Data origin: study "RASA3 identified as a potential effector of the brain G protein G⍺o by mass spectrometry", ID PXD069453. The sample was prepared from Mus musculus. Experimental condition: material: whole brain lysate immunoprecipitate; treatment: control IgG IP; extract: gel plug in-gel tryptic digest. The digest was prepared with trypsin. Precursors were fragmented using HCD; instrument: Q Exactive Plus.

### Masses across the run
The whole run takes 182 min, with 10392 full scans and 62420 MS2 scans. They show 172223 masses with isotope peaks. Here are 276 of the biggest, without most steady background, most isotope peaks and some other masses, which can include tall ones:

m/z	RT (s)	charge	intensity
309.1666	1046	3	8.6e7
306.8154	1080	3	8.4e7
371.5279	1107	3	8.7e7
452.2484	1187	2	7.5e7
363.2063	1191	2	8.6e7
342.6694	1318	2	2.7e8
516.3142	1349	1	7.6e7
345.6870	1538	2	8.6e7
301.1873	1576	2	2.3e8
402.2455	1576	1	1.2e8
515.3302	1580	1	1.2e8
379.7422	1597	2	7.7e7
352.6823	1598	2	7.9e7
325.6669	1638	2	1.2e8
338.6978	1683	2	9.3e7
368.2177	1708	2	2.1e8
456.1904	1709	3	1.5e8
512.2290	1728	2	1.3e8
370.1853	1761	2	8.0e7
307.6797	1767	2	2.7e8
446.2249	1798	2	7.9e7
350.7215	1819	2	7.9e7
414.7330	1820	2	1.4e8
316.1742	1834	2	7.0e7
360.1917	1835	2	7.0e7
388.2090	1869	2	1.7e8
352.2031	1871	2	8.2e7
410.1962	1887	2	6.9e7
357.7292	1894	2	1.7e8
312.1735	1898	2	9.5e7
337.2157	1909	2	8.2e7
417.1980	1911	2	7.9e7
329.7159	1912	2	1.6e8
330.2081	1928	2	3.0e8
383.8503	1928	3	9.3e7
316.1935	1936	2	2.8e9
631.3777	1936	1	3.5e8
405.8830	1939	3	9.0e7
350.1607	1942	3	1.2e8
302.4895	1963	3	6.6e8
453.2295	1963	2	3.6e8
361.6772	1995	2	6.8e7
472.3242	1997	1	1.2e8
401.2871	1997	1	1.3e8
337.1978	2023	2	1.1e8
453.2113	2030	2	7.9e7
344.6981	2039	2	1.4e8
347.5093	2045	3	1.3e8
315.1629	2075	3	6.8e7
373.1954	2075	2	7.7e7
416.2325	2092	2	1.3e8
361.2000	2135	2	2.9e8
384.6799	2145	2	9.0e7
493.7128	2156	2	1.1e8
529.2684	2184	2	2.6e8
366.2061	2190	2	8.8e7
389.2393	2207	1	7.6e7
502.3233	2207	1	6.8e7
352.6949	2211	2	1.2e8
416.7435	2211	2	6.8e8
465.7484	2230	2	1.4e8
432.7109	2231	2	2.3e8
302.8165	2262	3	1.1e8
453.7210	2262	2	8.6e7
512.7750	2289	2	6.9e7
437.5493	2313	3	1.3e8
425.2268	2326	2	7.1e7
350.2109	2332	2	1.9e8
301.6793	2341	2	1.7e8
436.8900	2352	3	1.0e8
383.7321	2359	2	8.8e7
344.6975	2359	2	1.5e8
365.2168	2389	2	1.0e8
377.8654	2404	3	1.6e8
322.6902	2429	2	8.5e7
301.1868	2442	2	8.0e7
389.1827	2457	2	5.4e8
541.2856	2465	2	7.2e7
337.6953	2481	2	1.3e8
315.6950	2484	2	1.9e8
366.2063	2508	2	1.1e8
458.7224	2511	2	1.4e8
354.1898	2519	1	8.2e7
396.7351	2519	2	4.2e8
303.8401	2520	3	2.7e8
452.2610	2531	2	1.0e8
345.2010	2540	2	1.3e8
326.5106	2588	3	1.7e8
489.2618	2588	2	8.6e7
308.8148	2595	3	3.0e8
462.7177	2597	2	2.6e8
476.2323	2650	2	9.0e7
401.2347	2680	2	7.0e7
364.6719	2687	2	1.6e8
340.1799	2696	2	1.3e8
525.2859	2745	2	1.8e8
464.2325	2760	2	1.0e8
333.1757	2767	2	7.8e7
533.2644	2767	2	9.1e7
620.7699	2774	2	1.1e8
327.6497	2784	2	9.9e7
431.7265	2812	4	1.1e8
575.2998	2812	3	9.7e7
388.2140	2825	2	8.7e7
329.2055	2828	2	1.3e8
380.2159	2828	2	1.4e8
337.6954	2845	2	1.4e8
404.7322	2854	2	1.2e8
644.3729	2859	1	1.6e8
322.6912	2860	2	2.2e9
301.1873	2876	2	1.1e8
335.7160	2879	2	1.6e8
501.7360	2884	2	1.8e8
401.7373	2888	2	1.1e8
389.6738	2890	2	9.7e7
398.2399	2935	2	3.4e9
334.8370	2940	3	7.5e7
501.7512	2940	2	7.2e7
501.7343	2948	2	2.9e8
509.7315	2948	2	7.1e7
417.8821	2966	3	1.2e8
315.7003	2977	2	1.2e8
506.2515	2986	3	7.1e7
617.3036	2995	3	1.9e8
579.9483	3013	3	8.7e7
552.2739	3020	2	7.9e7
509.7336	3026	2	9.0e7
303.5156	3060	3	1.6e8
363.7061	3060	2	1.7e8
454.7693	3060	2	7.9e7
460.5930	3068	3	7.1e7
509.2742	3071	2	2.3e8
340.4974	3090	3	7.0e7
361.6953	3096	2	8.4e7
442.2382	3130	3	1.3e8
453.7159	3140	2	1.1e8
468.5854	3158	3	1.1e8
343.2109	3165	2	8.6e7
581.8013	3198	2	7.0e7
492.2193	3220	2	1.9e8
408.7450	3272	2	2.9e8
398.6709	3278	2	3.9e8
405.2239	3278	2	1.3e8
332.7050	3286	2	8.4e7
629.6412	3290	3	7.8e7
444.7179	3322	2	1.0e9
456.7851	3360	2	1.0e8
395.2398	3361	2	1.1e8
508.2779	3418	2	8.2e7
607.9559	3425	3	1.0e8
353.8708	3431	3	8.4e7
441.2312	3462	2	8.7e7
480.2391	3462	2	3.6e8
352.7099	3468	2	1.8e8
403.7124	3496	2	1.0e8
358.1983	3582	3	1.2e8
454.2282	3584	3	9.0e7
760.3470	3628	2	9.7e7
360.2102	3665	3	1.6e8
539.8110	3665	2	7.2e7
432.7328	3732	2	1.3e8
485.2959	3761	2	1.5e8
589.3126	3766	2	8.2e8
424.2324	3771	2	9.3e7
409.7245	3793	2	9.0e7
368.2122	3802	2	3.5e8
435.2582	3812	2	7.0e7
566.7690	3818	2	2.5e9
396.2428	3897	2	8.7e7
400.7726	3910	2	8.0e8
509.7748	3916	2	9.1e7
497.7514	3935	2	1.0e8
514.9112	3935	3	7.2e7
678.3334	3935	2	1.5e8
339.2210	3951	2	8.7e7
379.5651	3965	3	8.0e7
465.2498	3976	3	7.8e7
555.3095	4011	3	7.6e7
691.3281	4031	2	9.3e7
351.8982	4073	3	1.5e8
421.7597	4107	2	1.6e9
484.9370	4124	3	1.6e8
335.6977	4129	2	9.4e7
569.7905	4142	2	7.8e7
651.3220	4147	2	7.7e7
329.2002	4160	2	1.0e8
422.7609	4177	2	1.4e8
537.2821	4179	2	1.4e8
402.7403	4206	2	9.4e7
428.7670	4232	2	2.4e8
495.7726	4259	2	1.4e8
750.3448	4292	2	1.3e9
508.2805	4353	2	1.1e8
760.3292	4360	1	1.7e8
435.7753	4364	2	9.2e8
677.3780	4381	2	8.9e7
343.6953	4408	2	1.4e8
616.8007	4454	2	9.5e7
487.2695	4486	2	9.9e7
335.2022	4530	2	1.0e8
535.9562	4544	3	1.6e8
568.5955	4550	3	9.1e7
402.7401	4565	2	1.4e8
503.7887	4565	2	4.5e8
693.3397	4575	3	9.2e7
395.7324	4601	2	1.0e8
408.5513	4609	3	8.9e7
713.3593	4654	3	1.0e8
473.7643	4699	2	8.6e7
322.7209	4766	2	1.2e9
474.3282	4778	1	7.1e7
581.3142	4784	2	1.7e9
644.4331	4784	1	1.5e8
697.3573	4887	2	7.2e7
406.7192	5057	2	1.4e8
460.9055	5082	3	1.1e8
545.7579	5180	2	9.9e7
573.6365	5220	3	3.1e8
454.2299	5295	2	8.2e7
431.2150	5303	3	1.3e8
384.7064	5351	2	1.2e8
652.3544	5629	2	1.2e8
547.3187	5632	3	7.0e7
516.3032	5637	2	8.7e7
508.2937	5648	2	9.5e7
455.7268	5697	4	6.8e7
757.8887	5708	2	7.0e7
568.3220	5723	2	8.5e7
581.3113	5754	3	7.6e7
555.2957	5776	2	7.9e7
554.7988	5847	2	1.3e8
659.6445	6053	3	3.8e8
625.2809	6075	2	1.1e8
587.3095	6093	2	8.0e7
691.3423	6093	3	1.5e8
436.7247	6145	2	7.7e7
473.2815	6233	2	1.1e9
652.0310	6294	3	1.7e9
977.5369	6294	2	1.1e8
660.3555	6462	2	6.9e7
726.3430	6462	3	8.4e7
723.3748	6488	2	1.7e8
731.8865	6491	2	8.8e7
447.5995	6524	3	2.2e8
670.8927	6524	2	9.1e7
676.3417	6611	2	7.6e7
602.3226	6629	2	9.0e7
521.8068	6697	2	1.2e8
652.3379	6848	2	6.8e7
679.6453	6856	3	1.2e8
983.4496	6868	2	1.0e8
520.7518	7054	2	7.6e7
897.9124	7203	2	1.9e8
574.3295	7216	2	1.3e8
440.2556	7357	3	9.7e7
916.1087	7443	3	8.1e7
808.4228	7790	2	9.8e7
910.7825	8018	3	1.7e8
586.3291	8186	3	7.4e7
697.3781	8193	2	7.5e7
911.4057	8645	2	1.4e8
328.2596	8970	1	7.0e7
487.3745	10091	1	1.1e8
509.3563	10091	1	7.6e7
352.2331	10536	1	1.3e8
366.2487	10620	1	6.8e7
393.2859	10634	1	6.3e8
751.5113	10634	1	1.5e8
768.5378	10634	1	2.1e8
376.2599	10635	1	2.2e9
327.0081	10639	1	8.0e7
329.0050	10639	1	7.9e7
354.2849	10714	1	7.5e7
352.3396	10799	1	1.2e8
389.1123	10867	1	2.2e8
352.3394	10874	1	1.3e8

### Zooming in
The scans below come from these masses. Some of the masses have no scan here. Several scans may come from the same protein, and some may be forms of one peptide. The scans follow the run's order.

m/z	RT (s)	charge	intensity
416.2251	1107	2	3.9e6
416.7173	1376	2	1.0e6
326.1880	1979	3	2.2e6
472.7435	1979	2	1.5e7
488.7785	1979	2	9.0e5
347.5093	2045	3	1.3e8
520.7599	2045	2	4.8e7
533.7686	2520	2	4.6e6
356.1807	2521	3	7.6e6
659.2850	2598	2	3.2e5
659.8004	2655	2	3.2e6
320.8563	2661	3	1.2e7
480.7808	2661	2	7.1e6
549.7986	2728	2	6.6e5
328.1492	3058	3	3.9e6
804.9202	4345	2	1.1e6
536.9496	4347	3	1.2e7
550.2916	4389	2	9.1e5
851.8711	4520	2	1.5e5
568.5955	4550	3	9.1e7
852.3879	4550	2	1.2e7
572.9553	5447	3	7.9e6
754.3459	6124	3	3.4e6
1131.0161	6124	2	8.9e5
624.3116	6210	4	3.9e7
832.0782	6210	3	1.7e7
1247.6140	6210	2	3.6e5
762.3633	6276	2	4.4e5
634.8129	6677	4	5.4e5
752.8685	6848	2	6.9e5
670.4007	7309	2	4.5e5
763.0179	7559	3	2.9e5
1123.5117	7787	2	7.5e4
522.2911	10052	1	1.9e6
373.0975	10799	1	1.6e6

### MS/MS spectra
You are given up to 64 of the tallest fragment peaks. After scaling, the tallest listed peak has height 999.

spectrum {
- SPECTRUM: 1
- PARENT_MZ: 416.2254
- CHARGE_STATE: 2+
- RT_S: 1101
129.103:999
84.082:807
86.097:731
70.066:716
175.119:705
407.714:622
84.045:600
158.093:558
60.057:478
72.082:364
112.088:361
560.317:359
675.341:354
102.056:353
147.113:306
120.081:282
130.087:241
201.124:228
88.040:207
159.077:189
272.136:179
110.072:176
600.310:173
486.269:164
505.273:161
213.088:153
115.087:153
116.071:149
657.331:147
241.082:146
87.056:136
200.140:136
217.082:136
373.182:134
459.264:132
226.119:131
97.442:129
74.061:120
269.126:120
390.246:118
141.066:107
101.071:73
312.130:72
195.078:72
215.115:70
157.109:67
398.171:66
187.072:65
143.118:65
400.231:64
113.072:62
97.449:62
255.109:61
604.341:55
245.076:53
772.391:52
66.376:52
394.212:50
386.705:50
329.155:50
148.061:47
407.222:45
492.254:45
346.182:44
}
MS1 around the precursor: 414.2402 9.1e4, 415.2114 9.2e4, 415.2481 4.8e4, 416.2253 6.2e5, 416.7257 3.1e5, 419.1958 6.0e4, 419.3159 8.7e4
Suggested sequence: RDTINGR, 99%
Protein: Spectrin alpha chain, non-erythrocytic 1 (Sptan1, P16546)
Peak annotations: 86.10 imm. L/I, 175.12 y_1, 407.71 parent-NH3²⁺, 158.09 y_1-NH3, 112.09 imm. R-NH3, 560.32 y_5, 675.34 y_6, 88.04 imm. D, 272.14 b_2, 600.31 b_5, 486.27 b_4, 657.33 b_6, 87.06 imm. N, 373.18 b_3, 459.26 y_4, 74.06 imm. T, 215.12 y_2-NH3, 157.11 y_1-H2O, 255.11 b_2-NH3, 329.16 y_3-NH3, 407.22 parent-H2O²⁺, 346.18 y_3

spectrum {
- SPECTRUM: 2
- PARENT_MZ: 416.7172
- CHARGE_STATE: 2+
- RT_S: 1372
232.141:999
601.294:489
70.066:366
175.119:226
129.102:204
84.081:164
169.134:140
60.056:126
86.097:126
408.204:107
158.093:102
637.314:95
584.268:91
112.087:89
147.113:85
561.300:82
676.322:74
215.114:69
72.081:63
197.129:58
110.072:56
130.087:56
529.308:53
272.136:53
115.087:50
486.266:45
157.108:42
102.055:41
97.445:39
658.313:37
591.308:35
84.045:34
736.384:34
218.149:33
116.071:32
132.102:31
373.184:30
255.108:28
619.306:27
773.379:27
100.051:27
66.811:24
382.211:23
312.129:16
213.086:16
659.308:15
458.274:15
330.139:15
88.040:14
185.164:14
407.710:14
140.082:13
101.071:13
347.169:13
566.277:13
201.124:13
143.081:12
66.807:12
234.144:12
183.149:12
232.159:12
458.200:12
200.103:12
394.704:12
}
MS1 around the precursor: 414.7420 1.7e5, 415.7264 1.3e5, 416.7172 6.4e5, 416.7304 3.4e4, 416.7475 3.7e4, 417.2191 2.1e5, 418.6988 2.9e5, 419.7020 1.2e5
Compared with scan 1, the neutral mass is about 0.98 Da heavier. Shared peaks include that scan's b_2, b_3, b_4 and y_1. Shifted by that mass: scan 1's b_5 to 601.29, b_6 to 658.31, y_3 to 347.17, y_5 to 561.30, y_6 to 676.32.
Suggested sequence: RDTIN(+0.98)GR, 99%
Protein: Spectrin alpha chain, non-erythrocytic 1 (Sptan1, P16546)
Peak annotations: 232.14 y_2, 601.29 b_5, 175.12 y_1, 86.10 imm. L/I, 408.20 parent-NH3²⁺, 158.09 y_1-NH3, 584.27 b_5-NH3, 112.09 imm. R-NH3, 561.30 y_5, 676.32 y_6, 215.11 y_2-NH3, 272.14 b_2, 486.27 b_4, 157.11 y_1-H2O, 658.31 b_6, 373.18 b_3, 255.11 b_2-NH3, 659.31 y_6-NH3, 458.27 a_4, 330.14 y_3-NH3, 88.04 imm. D, 407.71 parent-H2O²⁺, 347.17 y_3

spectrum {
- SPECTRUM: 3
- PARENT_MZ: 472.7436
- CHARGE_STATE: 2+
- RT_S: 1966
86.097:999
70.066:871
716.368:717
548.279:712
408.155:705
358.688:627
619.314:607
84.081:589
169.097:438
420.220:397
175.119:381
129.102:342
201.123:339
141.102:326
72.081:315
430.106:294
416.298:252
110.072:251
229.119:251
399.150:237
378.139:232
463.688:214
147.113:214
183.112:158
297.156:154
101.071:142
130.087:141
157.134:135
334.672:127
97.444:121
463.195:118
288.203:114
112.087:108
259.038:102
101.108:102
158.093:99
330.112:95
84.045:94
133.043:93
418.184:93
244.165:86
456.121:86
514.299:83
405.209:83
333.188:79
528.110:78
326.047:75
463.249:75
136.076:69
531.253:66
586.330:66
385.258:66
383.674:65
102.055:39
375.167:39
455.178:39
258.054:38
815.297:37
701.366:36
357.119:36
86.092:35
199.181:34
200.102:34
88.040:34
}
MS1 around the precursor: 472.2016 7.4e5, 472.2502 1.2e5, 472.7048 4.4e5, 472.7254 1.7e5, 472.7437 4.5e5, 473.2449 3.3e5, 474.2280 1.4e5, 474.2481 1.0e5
Suggested sequence: LDPAQSASR, 99%
Protein: Spectrin alpha chain, non-erythrocytic 1 (Sptan1, P16546)
Peak annotations: 86.10 imm. L/I, 70.07 imm. P, 716.37 y_7, 548.28 y_5, 358.69 y_7²⁺, 619.31 y_6, 169.10 internal-PA, 420.22 y_4, 175.12 y_1, 201.12 a_2, 141.10 internal-PA-CO, 229.12 b_2, 297.16 internal-PAQ, 101.07 imm. Q, 112.09 imm. R-NH3, 158.09 y_1-NH3, 84.05 imm. Q-NH3, 333.19 y_3, 531.25 y_5-NH3, 200.10 internal-AQ, 88.04 imm. D

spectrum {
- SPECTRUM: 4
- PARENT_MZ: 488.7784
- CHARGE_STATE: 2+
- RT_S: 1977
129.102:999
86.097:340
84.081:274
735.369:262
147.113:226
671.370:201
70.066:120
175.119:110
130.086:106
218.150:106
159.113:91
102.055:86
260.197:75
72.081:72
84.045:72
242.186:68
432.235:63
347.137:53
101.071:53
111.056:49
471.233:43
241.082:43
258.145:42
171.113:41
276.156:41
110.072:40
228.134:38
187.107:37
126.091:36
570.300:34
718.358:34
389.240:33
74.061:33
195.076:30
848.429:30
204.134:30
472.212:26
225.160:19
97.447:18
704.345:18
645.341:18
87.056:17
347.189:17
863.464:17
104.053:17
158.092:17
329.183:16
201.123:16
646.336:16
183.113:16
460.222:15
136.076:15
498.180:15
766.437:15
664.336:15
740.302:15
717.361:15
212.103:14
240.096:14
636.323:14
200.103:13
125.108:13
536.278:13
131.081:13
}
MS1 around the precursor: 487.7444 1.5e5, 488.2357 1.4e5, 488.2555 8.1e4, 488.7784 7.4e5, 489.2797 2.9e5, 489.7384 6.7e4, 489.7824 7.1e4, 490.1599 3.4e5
Suggested sequence: LKAQM(+15.99)IEK, 99%
Protein: Spectrin alpha chain, non-erythrocytic 1 (Sptan1, P16546)
Peak annotations: 129.10 y_1-H2O, 86.10 imm. L/I, 84.08 imm. K-NH3, 735.37 y_6, 147.11 y_1, 671.37 y_6-CH4SO, 130.09 y_1-NH3, 102.06 imm. E, 84.05 imm. E-H2O, 242.19 b_2, 432.24 y_7²⁺, 347.14 internal-AQM(+15.99), 101.07 imm. Q, 258.15 y_2-H2O, 276.16 y_2, 570.30 b_5-H2O, 389.24 y_3, 225.16 b_2-NH3, 863.46 y_7, 104.05 imm. M, 460.22 internal-AQM(+15.99)I, 664.34 y_5, 717.36 y_6-H2O, 536.28 y_4

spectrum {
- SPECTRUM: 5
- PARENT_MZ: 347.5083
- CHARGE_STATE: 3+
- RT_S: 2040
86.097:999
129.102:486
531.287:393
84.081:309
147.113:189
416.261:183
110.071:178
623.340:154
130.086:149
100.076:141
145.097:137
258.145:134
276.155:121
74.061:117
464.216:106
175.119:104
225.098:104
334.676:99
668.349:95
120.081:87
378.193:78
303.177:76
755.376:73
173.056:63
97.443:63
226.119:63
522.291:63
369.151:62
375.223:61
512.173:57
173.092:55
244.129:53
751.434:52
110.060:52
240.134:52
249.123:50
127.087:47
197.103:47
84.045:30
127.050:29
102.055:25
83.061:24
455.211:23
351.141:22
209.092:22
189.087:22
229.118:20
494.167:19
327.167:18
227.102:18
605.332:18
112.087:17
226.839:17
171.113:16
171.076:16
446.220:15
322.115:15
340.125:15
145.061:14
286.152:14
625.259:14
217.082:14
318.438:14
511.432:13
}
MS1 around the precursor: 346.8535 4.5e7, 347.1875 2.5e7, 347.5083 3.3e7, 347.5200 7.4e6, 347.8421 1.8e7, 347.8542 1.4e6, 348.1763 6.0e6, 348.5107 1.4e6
Suggested sequence: LGDSHDLQR, 99%
Protein: Spectrin alpha chain, non-erythrocytic 1 (Sptan1, P16546)
Peak annotations: 86.10 imm. L/I, 531.29 y_4, 416.26 y_3, 110.07 imm. H, 258.15 a_3, 464.22 y_8²⁺, 175.12 y_1, 225.10 internal-SH, 334.68 y_5²⁺, 668.35 y_5, 378.19 y_6²⁺, 303.18 y_2, 755.38 y_6, 173.06 internal-GD, 197.10 internal-SH-CO, 84.05 imm. Q-NH3, 455.21 y_8-H2O²⁺, 229.12 internal-DL, 112.09 imm. R-NH3, 171.11 b_2, 322.12 internal-DSH-H2O, 340.13 internal-DSH, 145.06 internal-GD-CO, 286.15 y_2-NH3, 625.26 b_6
Another precursor seems to contribute: ATDKTFVEK, charge 3, m/z 346.85; its peaks: 147.11 y_1, 173.09 b_2, 276.16 y_2, 375.22 y_3, 522.29 y_4, 623.34 y_5, 751.43 y_6

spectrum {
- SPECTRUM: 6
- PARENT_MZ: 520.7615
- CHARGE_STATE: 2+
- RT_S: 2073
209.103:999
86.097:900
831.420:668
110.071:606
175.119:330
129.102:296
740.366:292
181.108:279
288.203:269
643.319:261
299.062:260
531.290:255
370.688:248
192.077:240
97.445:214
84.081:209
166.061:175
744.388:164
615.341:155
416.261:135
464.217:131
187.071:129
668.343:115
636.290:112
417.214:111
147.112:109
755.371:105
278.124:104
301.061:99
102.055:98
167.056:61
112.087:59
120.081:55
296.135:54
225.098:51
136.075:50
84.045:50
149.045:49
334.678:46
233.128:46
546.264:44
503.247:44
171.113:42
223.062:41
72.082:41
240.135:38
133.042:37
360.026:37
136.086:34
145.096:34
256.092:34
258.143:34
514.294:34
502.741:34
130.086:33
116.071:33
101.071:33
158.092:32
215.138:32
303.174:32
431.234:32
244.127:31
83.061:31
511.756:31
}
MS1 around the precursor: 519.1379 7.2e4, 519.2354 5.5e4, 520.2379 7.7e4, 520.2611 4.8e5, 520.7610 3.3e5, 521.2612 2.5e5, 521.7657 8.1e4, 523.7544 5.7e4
Same neutral mass as scan 5, in a different charge state. Recurring here: scan 5's y_1, y_2, y_3, y_4, y_5, y_5²⁺, y_6 and y_8²⁺.
Suggested sequence: LGDSHDLQR, 98%
Protein: Spectrin alpha chain, non-erythrocytic 1 (Sptan1, P16546)
Peak annotations: 86.10 imm. L/I, 110.07 imm. H, 175.12 y_1, 531.29 y_4, 416.26 y_3, 464.22 y_8²⁺, 668.34 y_5, 755.37 y_6, 112.09 imm. R-NH3, 84.05 imm. Q-NH3, 334.68 y_5²⁺, 171.11 b_2, 258.14 a_3, 101.07 imm. Q, 158.09 y_1-NH3, 303.17 y_2, 511.76 parent-H2O²⁺
Another precursor seems to contribute: AHSETPEIR, charge 2, m/z 520.26; its peaks: 209.10 b_2, 288.20 y_2, 296.14 b_3, 514.29 y_4, 615.34 y_5, 744.39 y_6, 831.42 y_7

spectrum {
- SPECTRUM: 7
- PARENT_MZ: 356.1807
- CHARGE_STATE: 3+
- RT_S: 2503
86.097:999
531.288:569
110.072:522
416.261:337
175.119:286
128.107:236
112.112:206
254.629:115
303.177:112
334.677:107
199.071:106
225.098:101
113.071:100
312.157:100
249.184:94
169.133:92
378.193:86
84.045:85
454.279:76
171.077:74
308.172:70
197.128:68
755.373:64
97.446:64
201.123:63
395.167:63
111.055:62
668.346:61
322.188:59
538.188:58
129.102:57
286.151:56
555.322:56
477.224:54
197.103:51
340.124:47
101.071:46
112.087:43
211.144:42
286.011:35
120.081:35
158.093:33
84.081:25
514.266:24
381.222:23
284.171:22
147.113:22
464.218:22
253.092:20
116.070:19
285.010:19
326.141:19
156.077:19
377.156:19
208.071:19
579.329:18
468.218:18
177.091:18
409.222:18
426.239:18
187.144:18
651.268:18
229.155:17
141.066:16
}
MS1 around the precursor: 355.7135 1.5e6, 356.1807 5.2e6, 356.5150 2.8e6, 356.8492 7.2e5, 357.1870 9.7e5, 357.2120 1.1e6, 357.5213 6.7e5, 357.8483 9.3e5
Against scan 6, this peptide measures about 26.01 Da heavier. Shared peaks include scan 6's y_1, y_2, y_3, y_4, y_5, y_5²⁺, y_6 and y_8²⁺. Shifted by that mass: scan 6's b_2 to 197.13.
Suggested sequence: (+26.02)-LGDSHDLQR, 85%; or other, 15%
Protein: Spectrin alpha chain, non-erythrocytic 1 (Sptan1, P16546)
Peak annotations: 86.10 imm. L/I, 531.29 y_4, 110.07 imm. H, 416.26 y_3, 175.12 y_1, 112.11 a_1, 303.18 y_2, 334.68 y_5²⁺, 225.10 internal-SH, 312.16 b_3, 169.13 a_2, 378.19 y_6²⁺, 84.05 imm. Q-NH3, 197.13 b_2, 755.37 y_6, 668.35 y_5, 286.15 y_2-NH3, 197.10 internal-SH-CO, 340.12 internal-DSH, 101.07 imm. Q, 112.09 imm. R-NH3, 158.09 y_1-NH3, 514.27 y_4-NH3, 464.22 y_8²⁺, 253.09 internal-HD, 326.14 b_6²⁺, 651.27 b_6

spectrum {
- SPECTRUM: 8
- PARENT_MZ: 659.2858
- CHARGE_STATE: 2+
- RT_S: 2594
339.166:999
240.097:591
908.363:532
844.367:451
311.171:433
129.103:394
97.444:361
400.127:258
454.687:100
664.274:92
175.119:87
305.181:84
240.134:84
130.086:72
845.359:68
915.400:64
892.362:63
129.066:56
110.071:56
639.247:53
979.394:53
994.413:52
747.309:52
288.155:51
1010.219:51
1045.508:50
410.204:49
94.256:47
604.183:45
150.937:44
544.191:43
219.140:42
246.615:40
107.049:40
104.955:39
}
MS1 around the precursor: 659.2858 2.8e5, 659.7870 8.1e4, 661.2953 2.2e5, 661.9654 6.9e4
Suggested sequence: (-17.03)-QQVAPM(+15.99)DDETGK, 90%
Protein: Spectrin alpha chain, non-erythrocytic 1 (Sptan1, P16546)
Peak annotations: 339.17 b_3, 240.10 b_2, 908.36 y_8, 844.37 y_8-CH4SO, 311.17 a_3, 129.10 y_1-H2O, 454.69 y_8²⁺, 664.27 y_6, 305.18 y_3, 130.09 y_1-NH3, 915.40 y_9-CH4SO, 979.39 y_9, 747.31 y_7-CH4SO, 288.16 y_3-NH3, 410.20 b_4

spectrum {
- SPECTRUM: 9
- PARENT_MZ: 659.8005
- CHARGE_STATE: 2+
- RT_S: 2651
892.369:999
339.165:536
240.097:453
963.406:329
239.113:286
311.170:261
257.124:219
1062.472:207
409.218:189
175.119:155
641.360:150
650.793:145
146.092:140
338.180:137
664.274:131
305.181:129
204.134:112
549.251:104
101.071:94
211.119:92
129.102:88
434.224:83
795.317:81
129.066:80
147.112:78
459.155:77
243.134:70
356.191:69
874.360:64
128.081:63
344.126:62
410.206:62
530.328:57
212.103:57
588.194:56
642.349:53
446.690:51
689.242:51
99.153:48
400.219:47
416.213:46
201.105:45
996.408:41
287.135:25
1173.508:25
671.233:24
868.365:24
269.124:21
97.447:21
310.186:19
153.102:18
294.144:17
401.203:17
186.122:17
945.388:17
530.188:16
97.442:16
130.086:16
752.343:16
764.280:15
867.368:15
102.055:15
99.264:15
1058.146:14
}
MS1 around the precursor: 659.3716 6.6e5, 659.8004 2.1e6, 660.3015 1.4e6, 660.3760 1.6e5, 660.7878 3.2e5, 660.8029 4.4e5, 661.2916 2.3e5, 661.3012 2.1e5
Suggested sequence: QQVAPMDDETGK, 99%
Protein: Spectrin alpha chain, non-erythrocytic 1 (Sptan1, P16546)
Peak annotations: 892.37 y_8, 339.17 b_3-NH3, 240.10 b_2-NH3, 963.41 y_9, 239.11 b_2-H2O, 257.12 b_2, 1062.47 y_10, 409.22 b_4-H2O, 650.79 parent-H2O²⁺, 338.18 b_3-H2O, 664.27 y_6, 305.18 y_3, 204.13 y_2, 549.25 y_5, 101.07 a_1, 129.10 y_1-H2O, 434.22 y_4, 795.32 y_7, 147.11 y_1, 459.16 internal-PMDD, 356.19 b_3, 874.36 y_8-H2O, 344.13 internal-PMD, 410.21 b_4-NH3, 588.19 internal-PMDDE, 446.69 y_8²⁺, 689.24 internal-PMDDET, 416.21 y_4-H2O, 996.41 b_9-H2O, 1173.51 y_11-NH3, 186.12 y_2-H2O, 945.39 y_9-H2O, 130.09 y_1-NH3, 752.34 b_7-H2O, 867.37 b_8-H2O, 102.06 imm. E

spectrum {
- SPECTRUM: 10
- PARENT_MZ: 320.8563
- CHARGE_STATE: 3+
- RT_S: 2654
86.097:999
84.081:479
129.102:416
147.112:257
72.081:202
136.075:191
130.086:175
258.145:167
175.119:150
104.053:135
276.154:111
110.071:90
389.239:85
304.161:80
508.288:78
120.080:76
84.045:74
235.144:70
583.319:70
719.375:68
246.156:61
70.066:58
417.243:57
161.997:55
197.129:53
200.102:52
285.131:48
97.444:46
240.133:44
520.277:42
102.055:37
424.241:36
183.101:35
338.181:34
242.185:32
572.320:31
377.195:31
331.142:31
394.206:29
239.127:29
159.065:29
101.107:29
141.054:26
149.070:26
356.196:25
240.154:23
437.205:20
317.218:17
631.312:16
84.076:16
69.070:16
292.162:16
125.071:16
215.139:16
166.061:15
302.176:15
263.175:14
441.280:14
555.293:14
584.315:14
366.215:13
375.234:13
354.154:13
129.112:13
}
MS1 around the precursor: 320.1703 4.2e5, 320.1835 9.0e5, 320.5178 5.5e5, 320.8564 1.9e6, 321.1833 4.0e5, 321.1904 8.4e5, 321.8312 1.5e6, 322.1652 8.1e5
Compared with scan 4, the neutral mass is about 16.00 Da lighter. Shared peaks include scan 4's b_2, y_1, y_2 and y_3. Shifted by that mass, divided by the ion's charge: that scan's y_4 to 520.28, y_6 to 719.38, y_7²⁺ to 424.24.
Suggested sequence: LKAQMIEK, 99%
Protein: Spectrin alpha chain, non-erythrocytic 1 (Sptan1, P16546)
Peak annotations: 86.10 imm. L/I, 84.08 imm. K-NH3, 129.10 y_1-H2O, 147.11 y_1, 130.09 y_1-NH3, 258.15 y_2-H2O, 104.05 imm. M, 276.15 y_2, 389.24 y_3, 84.05 imm. E-H2O, 719.38 y_6, 200.10 internal-AQ, 520.28 y_4, 102.06 imm. E, 424.24 y_7²⁺, 242.19 b_2, 572.32 b_5, 331.14 internal-AQM, 101.11 imm. K, 631.31 y_5-NH3, 441.28 b_4, 555.29 b_5-NH3

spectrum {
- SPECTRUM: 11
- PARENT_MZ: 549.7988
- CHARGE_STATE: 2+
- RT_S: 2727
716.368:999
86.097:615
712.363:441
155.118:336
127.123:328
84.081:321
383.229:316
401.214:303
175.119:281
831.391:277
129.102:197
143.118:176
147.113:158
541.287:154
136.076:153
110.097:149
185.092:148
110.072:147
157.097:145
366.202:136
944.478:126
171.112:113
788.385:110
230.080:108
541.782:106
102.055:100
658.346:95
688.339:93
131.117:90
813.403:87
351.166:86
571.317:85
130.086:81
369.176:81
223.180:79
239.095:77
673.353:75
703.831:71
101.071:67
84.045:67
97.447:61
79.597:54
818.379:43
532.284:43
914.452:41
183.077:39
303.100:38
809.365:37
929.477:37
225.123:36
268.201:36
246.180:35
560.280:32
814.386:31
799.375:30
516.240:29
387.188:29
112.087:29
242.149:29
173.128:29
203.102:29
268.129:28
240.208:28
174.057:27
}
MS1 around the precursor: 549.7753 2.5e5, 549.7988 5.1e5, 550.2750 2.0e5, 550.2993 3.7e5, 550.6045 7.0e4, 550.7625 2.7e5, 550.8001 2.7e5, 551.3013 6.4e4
Suggested sequence: (+26.02)-KLDPAQSASR, 30%; or other, 70%
Protein: Spectrin alpha chain, non-erythrocytic 1 (Sptan1, P16546), if the peptide is right
Peak annotations: 716.37 y_7, 86.10 imm. L/I, 155.12 b_1, 127.12 a_1, 84.08 imm. K-NH3, 383.23 b_3, 175.12 y_1, 831.39 y_8, 541.29 parent-NH3²⁺, 366.20 b_3-NH3, 944.48 y_9, 101.07 imm. Q, 84.05 imm. Q-NH3, 268.20 b_2, 112.09 imm. R-NH3, 240.21 a_2

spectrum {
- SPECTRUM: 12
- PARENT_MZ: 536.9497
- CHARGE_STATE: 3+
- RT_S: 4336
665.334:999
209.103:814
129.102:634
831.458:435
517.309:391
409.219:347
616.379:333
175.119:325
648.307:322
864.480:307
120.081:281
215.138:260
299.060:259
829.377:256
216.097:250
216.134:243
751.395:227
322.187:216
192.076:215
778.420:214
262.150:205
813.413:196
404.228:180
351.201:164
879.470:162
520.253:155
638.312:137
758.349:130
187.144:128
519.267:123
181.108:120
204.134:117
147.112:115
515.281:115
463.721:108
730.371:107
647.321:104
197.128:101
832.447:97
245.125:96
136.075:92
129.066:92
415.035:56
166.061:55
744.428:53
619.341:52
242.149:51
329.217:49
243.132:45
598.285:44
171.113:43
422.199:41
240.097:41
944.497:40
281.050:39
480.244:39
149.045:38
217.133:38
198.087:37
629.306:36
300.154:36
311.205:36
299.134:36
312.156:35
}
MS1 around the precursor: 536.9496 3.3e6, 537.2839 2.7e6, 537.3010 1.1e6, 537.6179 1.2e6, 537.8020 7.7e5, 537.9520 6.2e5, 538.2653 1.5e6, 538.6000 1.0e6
Suggested sequence: SKLGESQTLQQFSR, 99%
Protein: Spectrin alpha chain, non-erythrocytic 1 (Sptan1, P16546)
Peak annotations: 665.33 y_5, 409.22 y_3, 175.12 y_1, 648.31 y_5-NH3, 120.08 imm. F, 216.13 b_2, 778.42 y_6, 262.15 y_2, 813.41 b_8-H2O, 879.47 y_7, 520.25 y_4-NH3, 519.27 y_4-H2O, 515.28 b_5, 730.37 b_7, 647.32 y_5-H2O, 245.13 y_2-NH3, 329.22 b_3, 944.50 b_9, 300.15 internal-LGE, 311.21 b_3-H2O

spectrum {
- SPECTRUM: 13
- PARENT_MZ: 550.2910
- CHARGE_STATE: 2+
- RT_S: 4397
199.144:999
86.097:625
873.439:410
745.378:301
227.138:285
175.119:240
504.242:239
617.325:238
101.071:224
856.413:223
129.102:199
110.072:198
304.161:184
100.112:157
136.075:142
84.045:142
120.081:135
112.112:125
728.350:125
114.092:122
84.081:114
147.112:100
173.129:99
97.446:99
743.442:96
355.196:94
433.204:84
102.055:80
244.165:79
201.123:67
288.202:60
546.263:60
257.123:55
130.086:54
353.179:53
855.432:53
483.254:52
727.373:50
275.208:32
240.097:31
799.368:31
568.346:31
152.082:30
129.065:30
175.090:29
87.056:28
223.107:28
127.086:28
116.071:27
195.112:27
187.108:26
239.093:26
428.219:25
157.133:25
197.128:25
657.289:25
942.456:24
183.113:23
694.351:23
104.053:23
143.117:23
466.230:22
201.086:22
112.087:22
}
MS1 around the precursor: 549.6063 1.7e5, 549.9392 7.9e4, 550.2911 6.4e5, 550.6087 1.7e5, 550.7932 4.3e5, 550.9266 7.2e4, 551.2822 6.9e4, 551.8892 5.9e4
Suggested sequence: (+26.02)-SLQQLAEER, 65%; or other, 35%
Protein: Spectrin alpha chain, non-erythrocytic 1 (Sptan1, P16546), if the peptide is right
Peak annotations: 199.14 a_2, 86.10 imm. L/I, 873.44 y_7, 745.38 y_6, 227.14 b_2, 175.12 y_1, 504.24 y_4, 617.33 y_5, 101.07 imm. Q, 856.41 y_7-NH3, 304.16 y_2, 84.05 imm. E-H2O, 728.35 y_6-NH3, 355.20 b_3, 433.20 y_3, 102.06 imm. E, 257.12 internal-QQ, 855.43 y_7-H2O, 483.25 b_4, 727.37 y_6-H2O, 428.22 y_7-H2O²⁺, 466.23 b_4-NH3, 201.09 internal-AE, 112.09 imm. R-NH3

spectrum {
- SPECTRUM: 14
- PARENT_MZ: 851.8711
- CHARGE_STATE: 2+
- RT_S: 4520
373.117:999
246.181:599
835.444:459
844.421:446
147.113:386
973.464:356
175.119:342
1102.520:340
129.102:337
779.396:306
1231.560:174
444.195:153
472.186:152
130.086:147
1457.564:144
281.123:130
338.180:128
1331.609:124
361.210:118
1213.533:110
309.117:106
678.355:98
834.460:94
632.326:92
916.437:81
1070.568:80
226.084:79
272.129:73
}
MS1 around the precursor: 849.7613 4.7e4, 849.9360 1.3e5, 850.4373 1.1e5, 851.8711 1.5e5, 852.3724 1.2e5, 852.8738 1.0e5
Suggested sequence: GN(-17.03)AM(+15.99)VEEGHFAAEDVK, 70%; or other, 30%
Protein: Spectrin alpha chain, non-erythrocytic 1 (Sptan1, P16546), if the peptide is right
Peak annotations: 373.12 b_4, 246.18 y_2, 147.11 y_1, 973.46 y_9, 1102.52 y_10, 129.10 y_1-H2O, 779.40 y_7, 1231.56 y_11, 444.20 a_5, 472.19 b_5, 130.09 y_1-NH3, 1457.56 b_14, 361.21 y_3, 1213.53 y_11-H2O, 309.12 b_4-CH4SO, 632.33 y_6, 226.08 b_3

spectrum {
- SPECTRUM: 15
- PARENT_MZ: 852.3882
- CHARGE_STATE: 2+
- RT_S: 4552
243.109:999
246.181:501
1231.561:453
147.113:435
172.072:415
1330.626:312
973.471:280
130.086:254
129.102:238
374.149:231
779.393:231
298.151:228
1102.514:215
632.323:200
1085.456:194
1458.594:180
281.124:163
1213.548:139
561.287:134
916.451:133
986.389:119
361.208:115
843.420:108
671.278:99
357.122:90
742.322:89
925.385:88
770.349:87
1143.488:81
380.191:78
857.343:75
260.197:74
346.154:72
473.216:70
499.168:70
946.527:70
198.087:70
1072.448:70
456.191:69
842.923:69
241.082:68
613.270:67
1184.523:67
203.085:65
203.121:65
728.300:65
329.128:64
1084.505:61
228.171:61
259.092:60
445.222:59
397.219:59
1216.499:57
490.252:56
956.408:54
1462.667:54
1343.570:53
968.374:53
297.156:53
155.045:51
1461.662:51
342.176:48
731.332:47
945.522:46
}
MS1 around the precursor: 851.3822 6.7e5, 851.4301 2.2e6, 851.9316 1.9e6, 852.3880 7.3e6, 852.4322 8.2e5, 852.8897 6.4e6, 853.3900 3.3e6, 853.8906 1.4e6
Suggested sequence: GNAMVEEGHFAAEDVK, 99%
Protein: Spectrin alpha chain, non-erythrocytic 1 (Sptan1, P16546)
Peak annotations: 243.11 b_3, 246.18 y_2, 1231.56 y_11, 147.11 y_1, 172.07 b_2, 1330.63 y_12, 973.47 y_9, 130.09 y_1-NH3, 129.10 y_1-H2O, 374.15 b_4, 779.39 y_7, 1102.51 y_10, 632.32 y_6, 1458.59 b_14, 1213.55 y_11-H2O, 561.29 y_5, 916.45 y_8, 361.21 y_3, 357.12 b_4-NH3, 925.39 b_9, 1143.49 b_11, 346.15 a_4, 473.22 b_5, 1072.45 b_10, 456.19 b_5-NH3, 241.08 internal-EE-H2O, 203.09 internal-AM, 1084.51 y_10-H2O, 228.17 y_2-H2O, 259.09 internal-EE, 445.22 a_5, 490.25 y_4, 1462.67 y_13+i, 1343.57 b_13, 155.05 b_2-NH3, 1461.66 y_13, 731.33 y_13²⁺

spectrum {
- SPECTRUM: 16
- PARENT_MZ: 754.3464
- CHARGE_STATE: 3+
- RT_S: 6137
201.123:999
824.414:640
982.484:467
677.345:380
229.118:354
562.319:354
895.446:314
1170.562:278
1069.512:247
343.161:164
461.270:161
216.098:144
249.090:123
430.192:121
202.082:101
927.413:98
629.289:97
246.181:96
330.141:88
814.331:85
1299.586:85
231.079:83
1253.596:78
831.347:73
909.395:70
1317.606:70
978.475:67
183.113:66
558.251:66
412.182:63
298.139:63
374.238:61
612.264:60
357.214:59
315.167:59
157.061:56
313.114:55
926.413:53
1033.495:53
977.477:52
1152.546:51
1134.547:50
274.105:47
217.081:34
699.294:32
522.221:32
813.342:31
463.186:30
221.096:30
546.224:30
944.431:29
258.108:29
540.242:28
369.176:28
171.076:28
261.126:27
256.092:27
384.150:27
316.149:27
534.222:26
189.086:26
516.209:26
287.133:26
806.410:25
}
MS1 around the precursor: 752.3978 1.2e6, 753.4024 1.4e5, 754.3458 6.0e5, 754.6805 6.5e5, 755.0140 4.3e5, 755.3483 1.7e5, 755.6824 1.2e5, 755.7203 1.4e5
Suggested sequence: DLNSQADSLM(+15.99)TSSAFDTSQVK, 99%
Protein: Spectrin alpha chain, non-erythrocytic 1 (Sptan1, P16546)
Peak annotations: 201.12 a_2, 824.41 y_7, 982.48 y_9, 677.35 y_6, 229.12 b_2, 562.32 y_5, 895.45 y_8, 1170.56 y_11, 1069.51 y_10, 343.16 b_3, 461.27 y_4, 216.10 internal-SQ, 249.09 internal-M(+15.99)T, 430.19 b_4, 202.08 internal-NS, 927.41 b_9-NH3, 629.29 b_6, 246.18 y_2, 330.14 internal-NSQ, 1299.59 y_12-H2O, 231.08 internal-M(+15.99)T-H2O, 1253.60 y_12-CH4SO, 831.35 b_8, 1317.61 y_12, 558.25 b_5, 412.18 b_4-H2O, 298.14 internal-DSL-H2O, 374.24 y_3, 612.26 b_6-NH3, 357.21 y_3-NH3, 315.17 a_3, 926.41 b_9-H2O, 1152.55 y_11-H2O, 274.11 internal-ADS, 217.08 internal-DT, 813.34 b_8-H2O, 463.19 internal-DSLM(+15.99), 221.10 internal-M(+15.99)T-CO, 944.43 b_9, 540.24 b_5-H2O, 171.08 internal-TS-H2O, 261.13 internal-LM(+15.99), 256.09 internal-ADS-H2O, 316.15 internal-DSL, 189.09 internal-TS, 287.13 internal-SQA, 806.41 y_7-H2O

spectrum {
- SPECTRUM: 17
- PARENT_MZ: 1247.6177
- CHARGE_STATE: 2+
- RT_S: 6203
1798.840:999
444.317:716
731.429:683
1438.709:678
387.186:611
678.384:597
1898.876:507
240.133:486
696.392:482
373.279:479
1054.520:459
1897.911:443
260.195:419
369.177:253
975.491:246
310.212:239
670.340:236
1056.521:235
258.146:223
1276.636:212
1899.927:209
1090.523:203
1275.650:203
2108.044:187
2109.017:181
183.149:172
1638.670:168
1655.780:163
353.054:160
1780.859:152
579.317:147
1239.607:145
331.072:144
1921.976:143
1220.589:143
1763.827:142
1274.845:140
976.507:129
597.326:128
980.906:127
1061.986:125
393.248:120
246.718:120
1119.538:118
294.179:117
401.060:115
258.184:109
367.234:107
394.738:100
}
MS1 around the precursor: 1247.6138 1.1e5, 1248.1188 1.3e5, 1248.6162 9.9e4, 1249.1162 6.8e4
Suggested sequence: EKEPIVGSTDYGKDEDSAEALLK, 99%
Protein: Spectrin alpha chain, non-erythrocytic 1 (Sptan1, P16546)
Peak annotations: 1798.84 y_17, 444.32 y_4, 731.43 y_7, 1438.71 y_13, 387.19 b_3, 678.38 b_6-H2O, 240.13 b_2-H2O, 696.39 b_6, 373.28 y_3, 1054.52 y_20²⁺, 1897.91 y_18, 260.20 y_2, 369.18 b_3-H2O, 975.49 y_9, 310.21 internal-PIV, 1056.52 b_10, 258.15 b_2, 1090.52 y_10, 1275.65 y_12, 2108.04 y_20, 579.32 b_5-H2O, 1763.83 b_16, 597.33 b_5, 367.23 internal-PIVG

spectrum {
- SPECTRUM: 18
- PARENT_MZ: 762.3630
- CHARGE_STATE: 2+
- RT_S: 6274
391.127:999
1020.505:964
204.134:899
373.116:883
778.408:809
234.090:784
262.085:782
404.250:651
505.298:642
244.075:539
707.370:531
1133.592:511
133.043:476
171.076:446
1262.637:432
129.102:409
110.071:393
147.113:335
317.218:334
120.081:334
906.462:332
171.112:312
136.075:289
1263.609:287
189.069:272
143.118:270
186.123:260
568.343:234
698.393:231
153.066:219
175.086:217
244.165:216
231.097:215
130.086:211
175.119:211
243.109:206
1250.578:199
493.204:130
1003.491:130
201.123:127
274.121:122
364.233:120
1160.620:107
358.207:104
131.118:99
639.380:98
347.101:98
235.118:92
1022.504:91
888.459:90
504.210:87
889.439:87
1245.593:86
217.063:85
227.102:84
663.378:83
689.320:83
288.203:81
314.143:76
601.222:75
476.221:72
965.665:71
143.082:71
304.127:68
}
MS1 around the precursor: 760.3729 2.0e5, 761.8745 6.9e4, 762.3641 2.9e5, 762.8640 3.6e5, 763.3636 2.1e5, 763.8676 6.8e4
Suggested sequence: C(+57.02)TELNQAW(+15.99)TSLGK, 90%
Protein: Spectrin alpha chain, non-erythrocytic 1 (Sptan1, P16546)
Peak annotations: 391.13 b_3, 1020.51 y_9, 204.13 y_2, 373.12 b_3-H2O, 778.41 y_7, 234.09 a_2, 262.09 b_2, 404.25 y_4, 505.30 y_5, 244.08 b_2-H2O, 707.37 y_6, 1133.59 y_10, 133.04 a_1, 1262.64 y_11, 129.10 y_1-H2O, 147.11 y_1, 317.22 y_3, 906.46 y_8, 171.11 internal-LG, 143.12 internal-LG-CO, 186.12 y_2-H2O, 231.10 internal-TE, 130.09 y_1-NH3, 243.11 internal-NQ, 1003.49 y_9-NH3, 201.12 internal-SL, 888.46 y_8-H2O, 504.21 b_4, 889.44 y_8-NH3, 314.14 internal-NQA, 601.22 b_5-NH3, 304.13 internal-W(+15.99)T

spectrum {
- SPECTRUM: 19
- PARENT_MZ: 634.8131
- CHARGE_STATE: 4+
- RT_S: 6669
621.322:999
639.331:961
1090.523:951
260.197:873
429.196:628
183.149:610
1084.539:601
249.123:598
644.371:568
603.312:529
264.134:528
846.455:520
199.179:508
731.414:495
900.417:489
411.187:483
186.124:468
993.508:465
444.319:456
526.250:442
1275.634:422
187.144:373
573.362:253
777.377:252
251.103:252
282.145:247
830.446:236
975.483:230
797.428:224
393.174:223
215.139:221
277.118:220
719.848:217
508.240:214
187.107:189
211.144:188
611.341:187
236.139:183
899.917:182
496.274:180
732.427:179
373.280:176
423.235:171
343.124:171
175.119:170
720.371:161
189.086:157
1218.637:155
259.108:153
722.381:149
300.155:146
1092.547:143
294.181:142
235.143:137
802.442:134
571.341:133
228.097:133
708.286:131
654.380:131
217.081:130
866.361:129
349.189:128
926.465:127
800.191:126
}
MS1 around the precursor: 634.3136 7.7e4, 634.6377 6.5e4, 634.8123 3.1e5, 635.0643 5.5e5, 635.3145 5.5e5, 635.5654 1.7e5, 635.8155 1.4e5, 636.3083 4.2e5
Compared with scan 17, the neutral mass is about 42.00 Da heavier. Recurring here: scan 17's y_2, y_3, y_4, y_9, y_10 and y_12. Moved by the same mass: that scan's b_2 to 300.16, b_3 to 429.20, b_5 to 639.33.
Suggested sequence: (+42.01)-EKEPIVGSTDYGKDEDSAEALLK, 85%; or other, 15%
Protein: Spectrin alpha chain, non-erythrocytic 1 (Sptan1, P16546)
Peak annotations: 621.32 b_5-H2O, 639.33 b_5, 1090.52 y_10, 260.20 y_2, 429.20 b_3, 183.15 internal-PI-CO, 846.46 y_8, 411.19 b_3-H2O, 186.12 internal-GK, 444.32 y_4, 526.25 b_4, 1275.63 y_12, 187.14 y_3²⁺, 573.36 y_5, 777.38 y_14²⁺, 282.15 b_2-H2O, 975.48 y_9, 719.85 y_13²⁺, 508.24 b_4-H2O, 211.14 internal-PI, 611.34 a_5, 899.92 y_17²⁺, 373.28 y_3, 189.09 internal-ST, 1218.64 y_11, 300.16 b_2, 217.08 internal-TD, 349.19 internal-YGK

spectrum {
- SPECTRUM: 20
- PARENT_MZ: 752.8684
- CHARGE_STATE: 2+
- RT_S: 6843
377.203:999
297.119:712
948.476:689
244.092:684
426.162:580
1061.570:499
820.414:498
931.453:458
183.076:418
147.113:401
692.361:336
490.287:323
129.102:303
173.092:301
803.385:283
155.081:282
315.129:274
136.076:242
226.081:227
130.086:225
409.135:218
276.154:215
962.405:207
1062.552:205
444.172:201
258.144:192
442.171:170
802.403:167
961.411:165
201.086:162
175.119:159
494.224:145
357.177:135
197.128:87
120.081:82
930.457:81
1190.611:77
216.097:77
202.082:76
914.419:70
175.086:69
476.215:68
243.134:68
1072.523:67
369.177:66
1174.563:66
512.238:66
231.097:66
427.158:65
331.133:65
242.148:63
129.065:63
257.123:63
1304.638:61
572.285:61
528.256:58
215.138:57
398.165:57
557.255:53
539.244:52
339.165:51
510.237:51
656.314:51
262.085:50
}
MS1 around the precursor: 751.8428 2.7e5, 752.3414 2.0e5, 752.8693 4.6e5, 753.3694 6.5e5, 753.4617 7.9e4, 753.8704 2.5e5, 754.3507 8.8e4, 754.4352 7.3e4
Suggested sequence: EANELQQW(+15.99)ITEK, 90%
Protein: Spectrin alpha chain, non-erythrocytic 1 (Sptan1, P16546)
Peak annotations: 377.20 y_3, 297.12 b_3-H2O, 948.48 y_7, 244.09 internal-NE, 426.16 b_4-H2O, 1061.57 y_8, 820.41 y_6, 931.45 y_7-NH3, 183.08 b_2-H2O, 147.11 y_1, 692.36 y_5, 490.29 y_4, 129.10 y_1-H2O, 173.09 a_2, 803.39 y_6-NH3, 315.13 b_3, 226.08 internal-NE-H2O, 130.09 y_1-NH3, 276.15 y_2, 444.17 b_4, 258.14 y_2-H2O, 802.40 y_6-H2O, 201.09 b_2, 357.18 internal-NEL, 197.13 internal-IT-H2O, 930.46 y_7-H2O, 1190.61 y_9, 216.10 internal-NE-CO, 243.13 internal-EL, 231.10 internal-TE, 242.15 internal-LQ, 257.12 internal-QQ, 1304.64 y_10, 572.29 internal-LQQW(+15.99), 215.14 internal-IT, 557.26 b_5, 539.24 b_5-H2O, 339.17 internal-NEL-H2O

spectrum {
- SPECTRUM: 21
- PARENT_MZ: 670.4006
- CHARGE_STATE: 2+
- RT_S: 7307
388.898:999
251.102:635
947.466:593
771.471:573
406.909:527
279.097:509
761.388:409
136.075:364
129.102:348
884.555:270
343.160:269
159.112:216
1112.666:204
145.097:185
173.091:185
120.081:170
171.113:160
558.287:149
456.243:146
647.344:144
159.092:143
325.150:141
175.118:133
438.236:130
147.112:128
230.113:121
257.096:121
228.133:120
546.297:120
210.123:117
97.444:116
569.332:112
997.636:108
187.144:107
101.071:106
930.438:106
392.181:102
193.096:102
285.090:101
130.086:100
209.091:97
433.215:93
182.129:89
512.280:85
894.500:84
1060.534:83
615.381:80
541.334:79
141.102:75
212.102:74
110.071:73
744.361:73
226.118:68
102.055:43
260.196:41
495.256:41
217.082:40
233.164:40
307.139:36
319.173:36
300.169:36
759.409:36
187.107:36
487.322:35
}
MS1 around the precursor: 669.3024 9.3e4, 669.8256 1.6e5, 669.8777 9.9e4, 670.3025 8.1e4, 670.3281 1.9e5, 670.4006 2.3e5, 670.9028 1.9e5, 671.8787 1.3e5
Suggested sequence: (+42.01)-GKDLIGVQNLLK, 55%; or GK(+42.01)DLIGVQNLLK, 30%; or other, 15%
The site of the modification is ambiguous.
Protein: Spectrin alpha chain, non-erythrocytic 1 (Sptan1, P16546)
Peak annotations, assuming the first: 771.47 y_7, 129.10 y_1-H2O, 884.56 y_8, 343.16 b_3, 1112.67 y_10, 456.24 b_4, 325.15 b_3-H2O, 438.24 b_4-H2O, 147.11 y_1, 228.13 b_2, 210.12 b_2-H2O, 569.33 b_5, 997.64 y_9, 101.07 imm. Q, 130.09 y_1-NH3, 615.38 y_5, 541.33 a_5, 260.20 y_2, 487.32 y_4

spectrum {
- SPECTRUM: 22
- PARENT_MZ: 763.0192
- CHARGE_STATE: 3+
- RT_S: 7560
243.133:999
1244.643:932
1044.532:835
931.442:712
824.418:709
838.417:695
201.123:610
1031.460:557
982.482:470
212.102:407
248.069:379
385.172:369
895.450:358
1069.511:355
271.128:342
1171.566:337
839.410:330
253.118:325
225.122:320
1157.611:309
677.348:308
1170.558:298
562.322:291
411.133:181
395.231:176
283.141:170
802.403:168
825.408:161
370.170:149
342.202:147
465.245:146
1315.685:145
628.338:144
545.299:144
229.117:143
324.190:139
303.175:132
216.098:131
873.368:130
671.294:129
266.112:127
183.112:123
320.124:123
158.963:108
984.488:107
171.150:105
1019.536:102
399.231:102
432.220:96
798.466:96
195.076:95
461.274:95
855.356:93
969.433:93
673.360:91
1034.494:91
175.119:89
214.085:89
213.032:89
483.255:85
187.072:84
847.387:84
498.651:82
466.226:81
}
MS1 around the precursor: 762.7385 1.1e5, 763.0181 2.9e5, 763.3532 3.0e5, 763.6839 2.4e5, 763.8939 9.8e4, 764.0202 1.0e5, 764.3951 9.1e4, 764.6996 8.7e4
Against scan 16, the neutral mass is about 26.02 Da heavier. The peaks in common include scan 16's y_4, y_5, y_6, y_7, y_8, y_9, y_10 and y_11.
Suggested sequence: (+42.01)-DLNSQADSLMTSSAFDTSQVK, 85%; or other, 15%
Protein: Spectrin alpha chain, non-erythrocytic 1 (Sptan1, P16546)
Peak annotations: 243.13 a_2, 824.42 y_7, 982.48 y_9, 385.17 b_3, 895.45 y_8, 1069.51 y_10, 271.13 b_2, 1171.57 y_11+i, 253.12 b_2-H2O, 677.35 y_6, 1170.56 y_11, 562.32 y_5, 545.30 y_5-NH3, 873.37 b_8, 671.29 b_6, 461.27 y_4, 855.36 b_8-H2O, 969.43 b_9-NH3

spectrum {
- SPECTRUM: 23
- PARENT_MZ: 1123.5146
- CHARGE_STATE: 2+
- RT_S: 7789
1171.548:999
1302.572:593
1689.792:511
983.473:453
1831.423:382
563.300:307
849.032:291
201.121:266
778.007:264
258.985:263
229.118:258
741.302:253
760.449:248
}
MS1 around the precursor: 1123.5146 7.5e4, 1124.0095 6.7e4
Suggested sequence: DLNSQADSLMTSSAFDTSQ(+0.98)VK, 85%; or other, 15%
Protein: Spectrin alpha chain, non-erythrocytic 1 (Sptan1, P16546)
Peak annotations: 1171.55 y_11, 1302.57 y_12, 983.47 y_9, 563.30 y_5, 201.12 a_2, 229.12 b_2

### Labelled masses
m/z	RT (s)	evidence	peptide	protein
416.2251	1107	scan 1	RDTINGR	Sptan1
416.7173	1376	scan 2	RDTIN(+0.98)GR	Sptan1
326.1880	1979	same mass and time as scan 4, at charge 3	LKAQM(+15.99)IEK	Sptan1
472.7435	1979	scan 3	LDPAQSASR	Sptan1
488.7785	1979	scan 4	LKAQM(+15.99)IEK	Sptan1
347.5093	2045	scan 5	LGDSHDLQR	Sptan1
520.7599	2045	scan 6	LGDSHDLQR	Sptan1
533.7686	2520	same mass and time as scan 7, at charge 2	(+26.02)-LGDSHDLQR	Sptan1
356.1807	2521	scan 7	(+26.02)-LGDSHDLQR	Sptan1
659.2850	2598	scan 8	(-17.03)-QQVAPM(+15.99)DDETGK	Sptan1
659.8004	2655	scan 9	QQVAPMDDETGK	Sptan1
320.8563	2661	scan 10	LKAQMIEK	Sptan1
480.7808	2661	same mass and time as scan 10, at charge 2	LKAQMIEK	Sptan1
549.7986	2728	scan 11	(+26.02)-KLDPAQSASR (only a guess)	Sptan1, if the peptide is right
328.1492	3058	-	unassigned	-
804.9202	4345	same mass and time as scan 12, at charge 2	SKLGESQTLQQFSR	Sptan1
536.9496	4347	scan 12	SKLGESQTLQQFSR	Sptan1
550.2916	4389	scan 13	(+26.02)-SLQQLAEER (uncertain)	Sptan1, if the peptide is right
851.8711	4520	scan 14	GN(-17.03)AM(+15.99)VEEGHFAAEDVK (uncertain)	Sptan1, if the peptide is right
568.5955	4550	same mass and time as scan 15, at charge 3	GNAMVEEGHFAAEDVK	Sptan1
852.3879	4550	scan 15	GNAMVEEGHFAAEDVK	Sptan1
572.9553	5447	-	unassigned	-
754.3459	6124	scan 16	DLNSQADSLM(+15.99)TSSAFDTSQVK	Sptan1
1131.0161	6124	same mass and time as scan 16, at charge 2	DLNSQADSLM(+15.99)TSSAFDTSQVK	Sptan1
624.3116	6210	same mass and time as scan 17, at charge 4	EKEPIVGSTDYGKDEDSAEALLK	Sptan1
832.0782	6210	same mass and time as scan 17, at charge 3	EKEPIVGSTDYGKDEDSAEALLK	Sptan1
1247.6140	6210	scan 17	EKEPIVGSTDYGKDEDSAEALLK	Sptan1
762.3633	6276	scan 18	C(+57.02)TELNQAW(+15.99)TSLGK	Sptan1
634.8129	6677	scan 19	(+42.01)-EKEPIVGSTDYGKDEDSAEALLK	Sptan1
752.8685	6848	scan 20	EANELQQW(+15.99)ITEK	Sptan1
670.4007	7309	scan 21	(+42.01)-GKDLIGVQNLLK (site uncertain)	Sptan1
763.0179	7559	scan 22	(+42.01)-DLNSQADSLMTSSAFDTSQVK	Sptan1
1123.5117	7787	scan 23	DLNSQADSLMTSSAFDTSQ(+0.98)VK	Sptan1
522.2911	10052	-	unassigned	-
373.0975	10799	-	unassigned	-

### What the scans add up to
- Scans 1, 2, 3, 4, 5, 6, 7, 8, 9, 10, 12, 15, 16, 17, 18, 19, 20, 21, 22 and 23: 12 peptides of Spectrin alpha chain, non-erythrocytic 1 (Sptan1, P16546). These scans cover residues 813-824, 847-862, 908-930, 958-969, 1024-1032, 1099-1110, 1314-1326, 1335-1343, 1536-1543, 1545-1558, 1716-1736 and 1739-1745 of its 2472 residues. Scans 11, 13 and 14 may belong here too.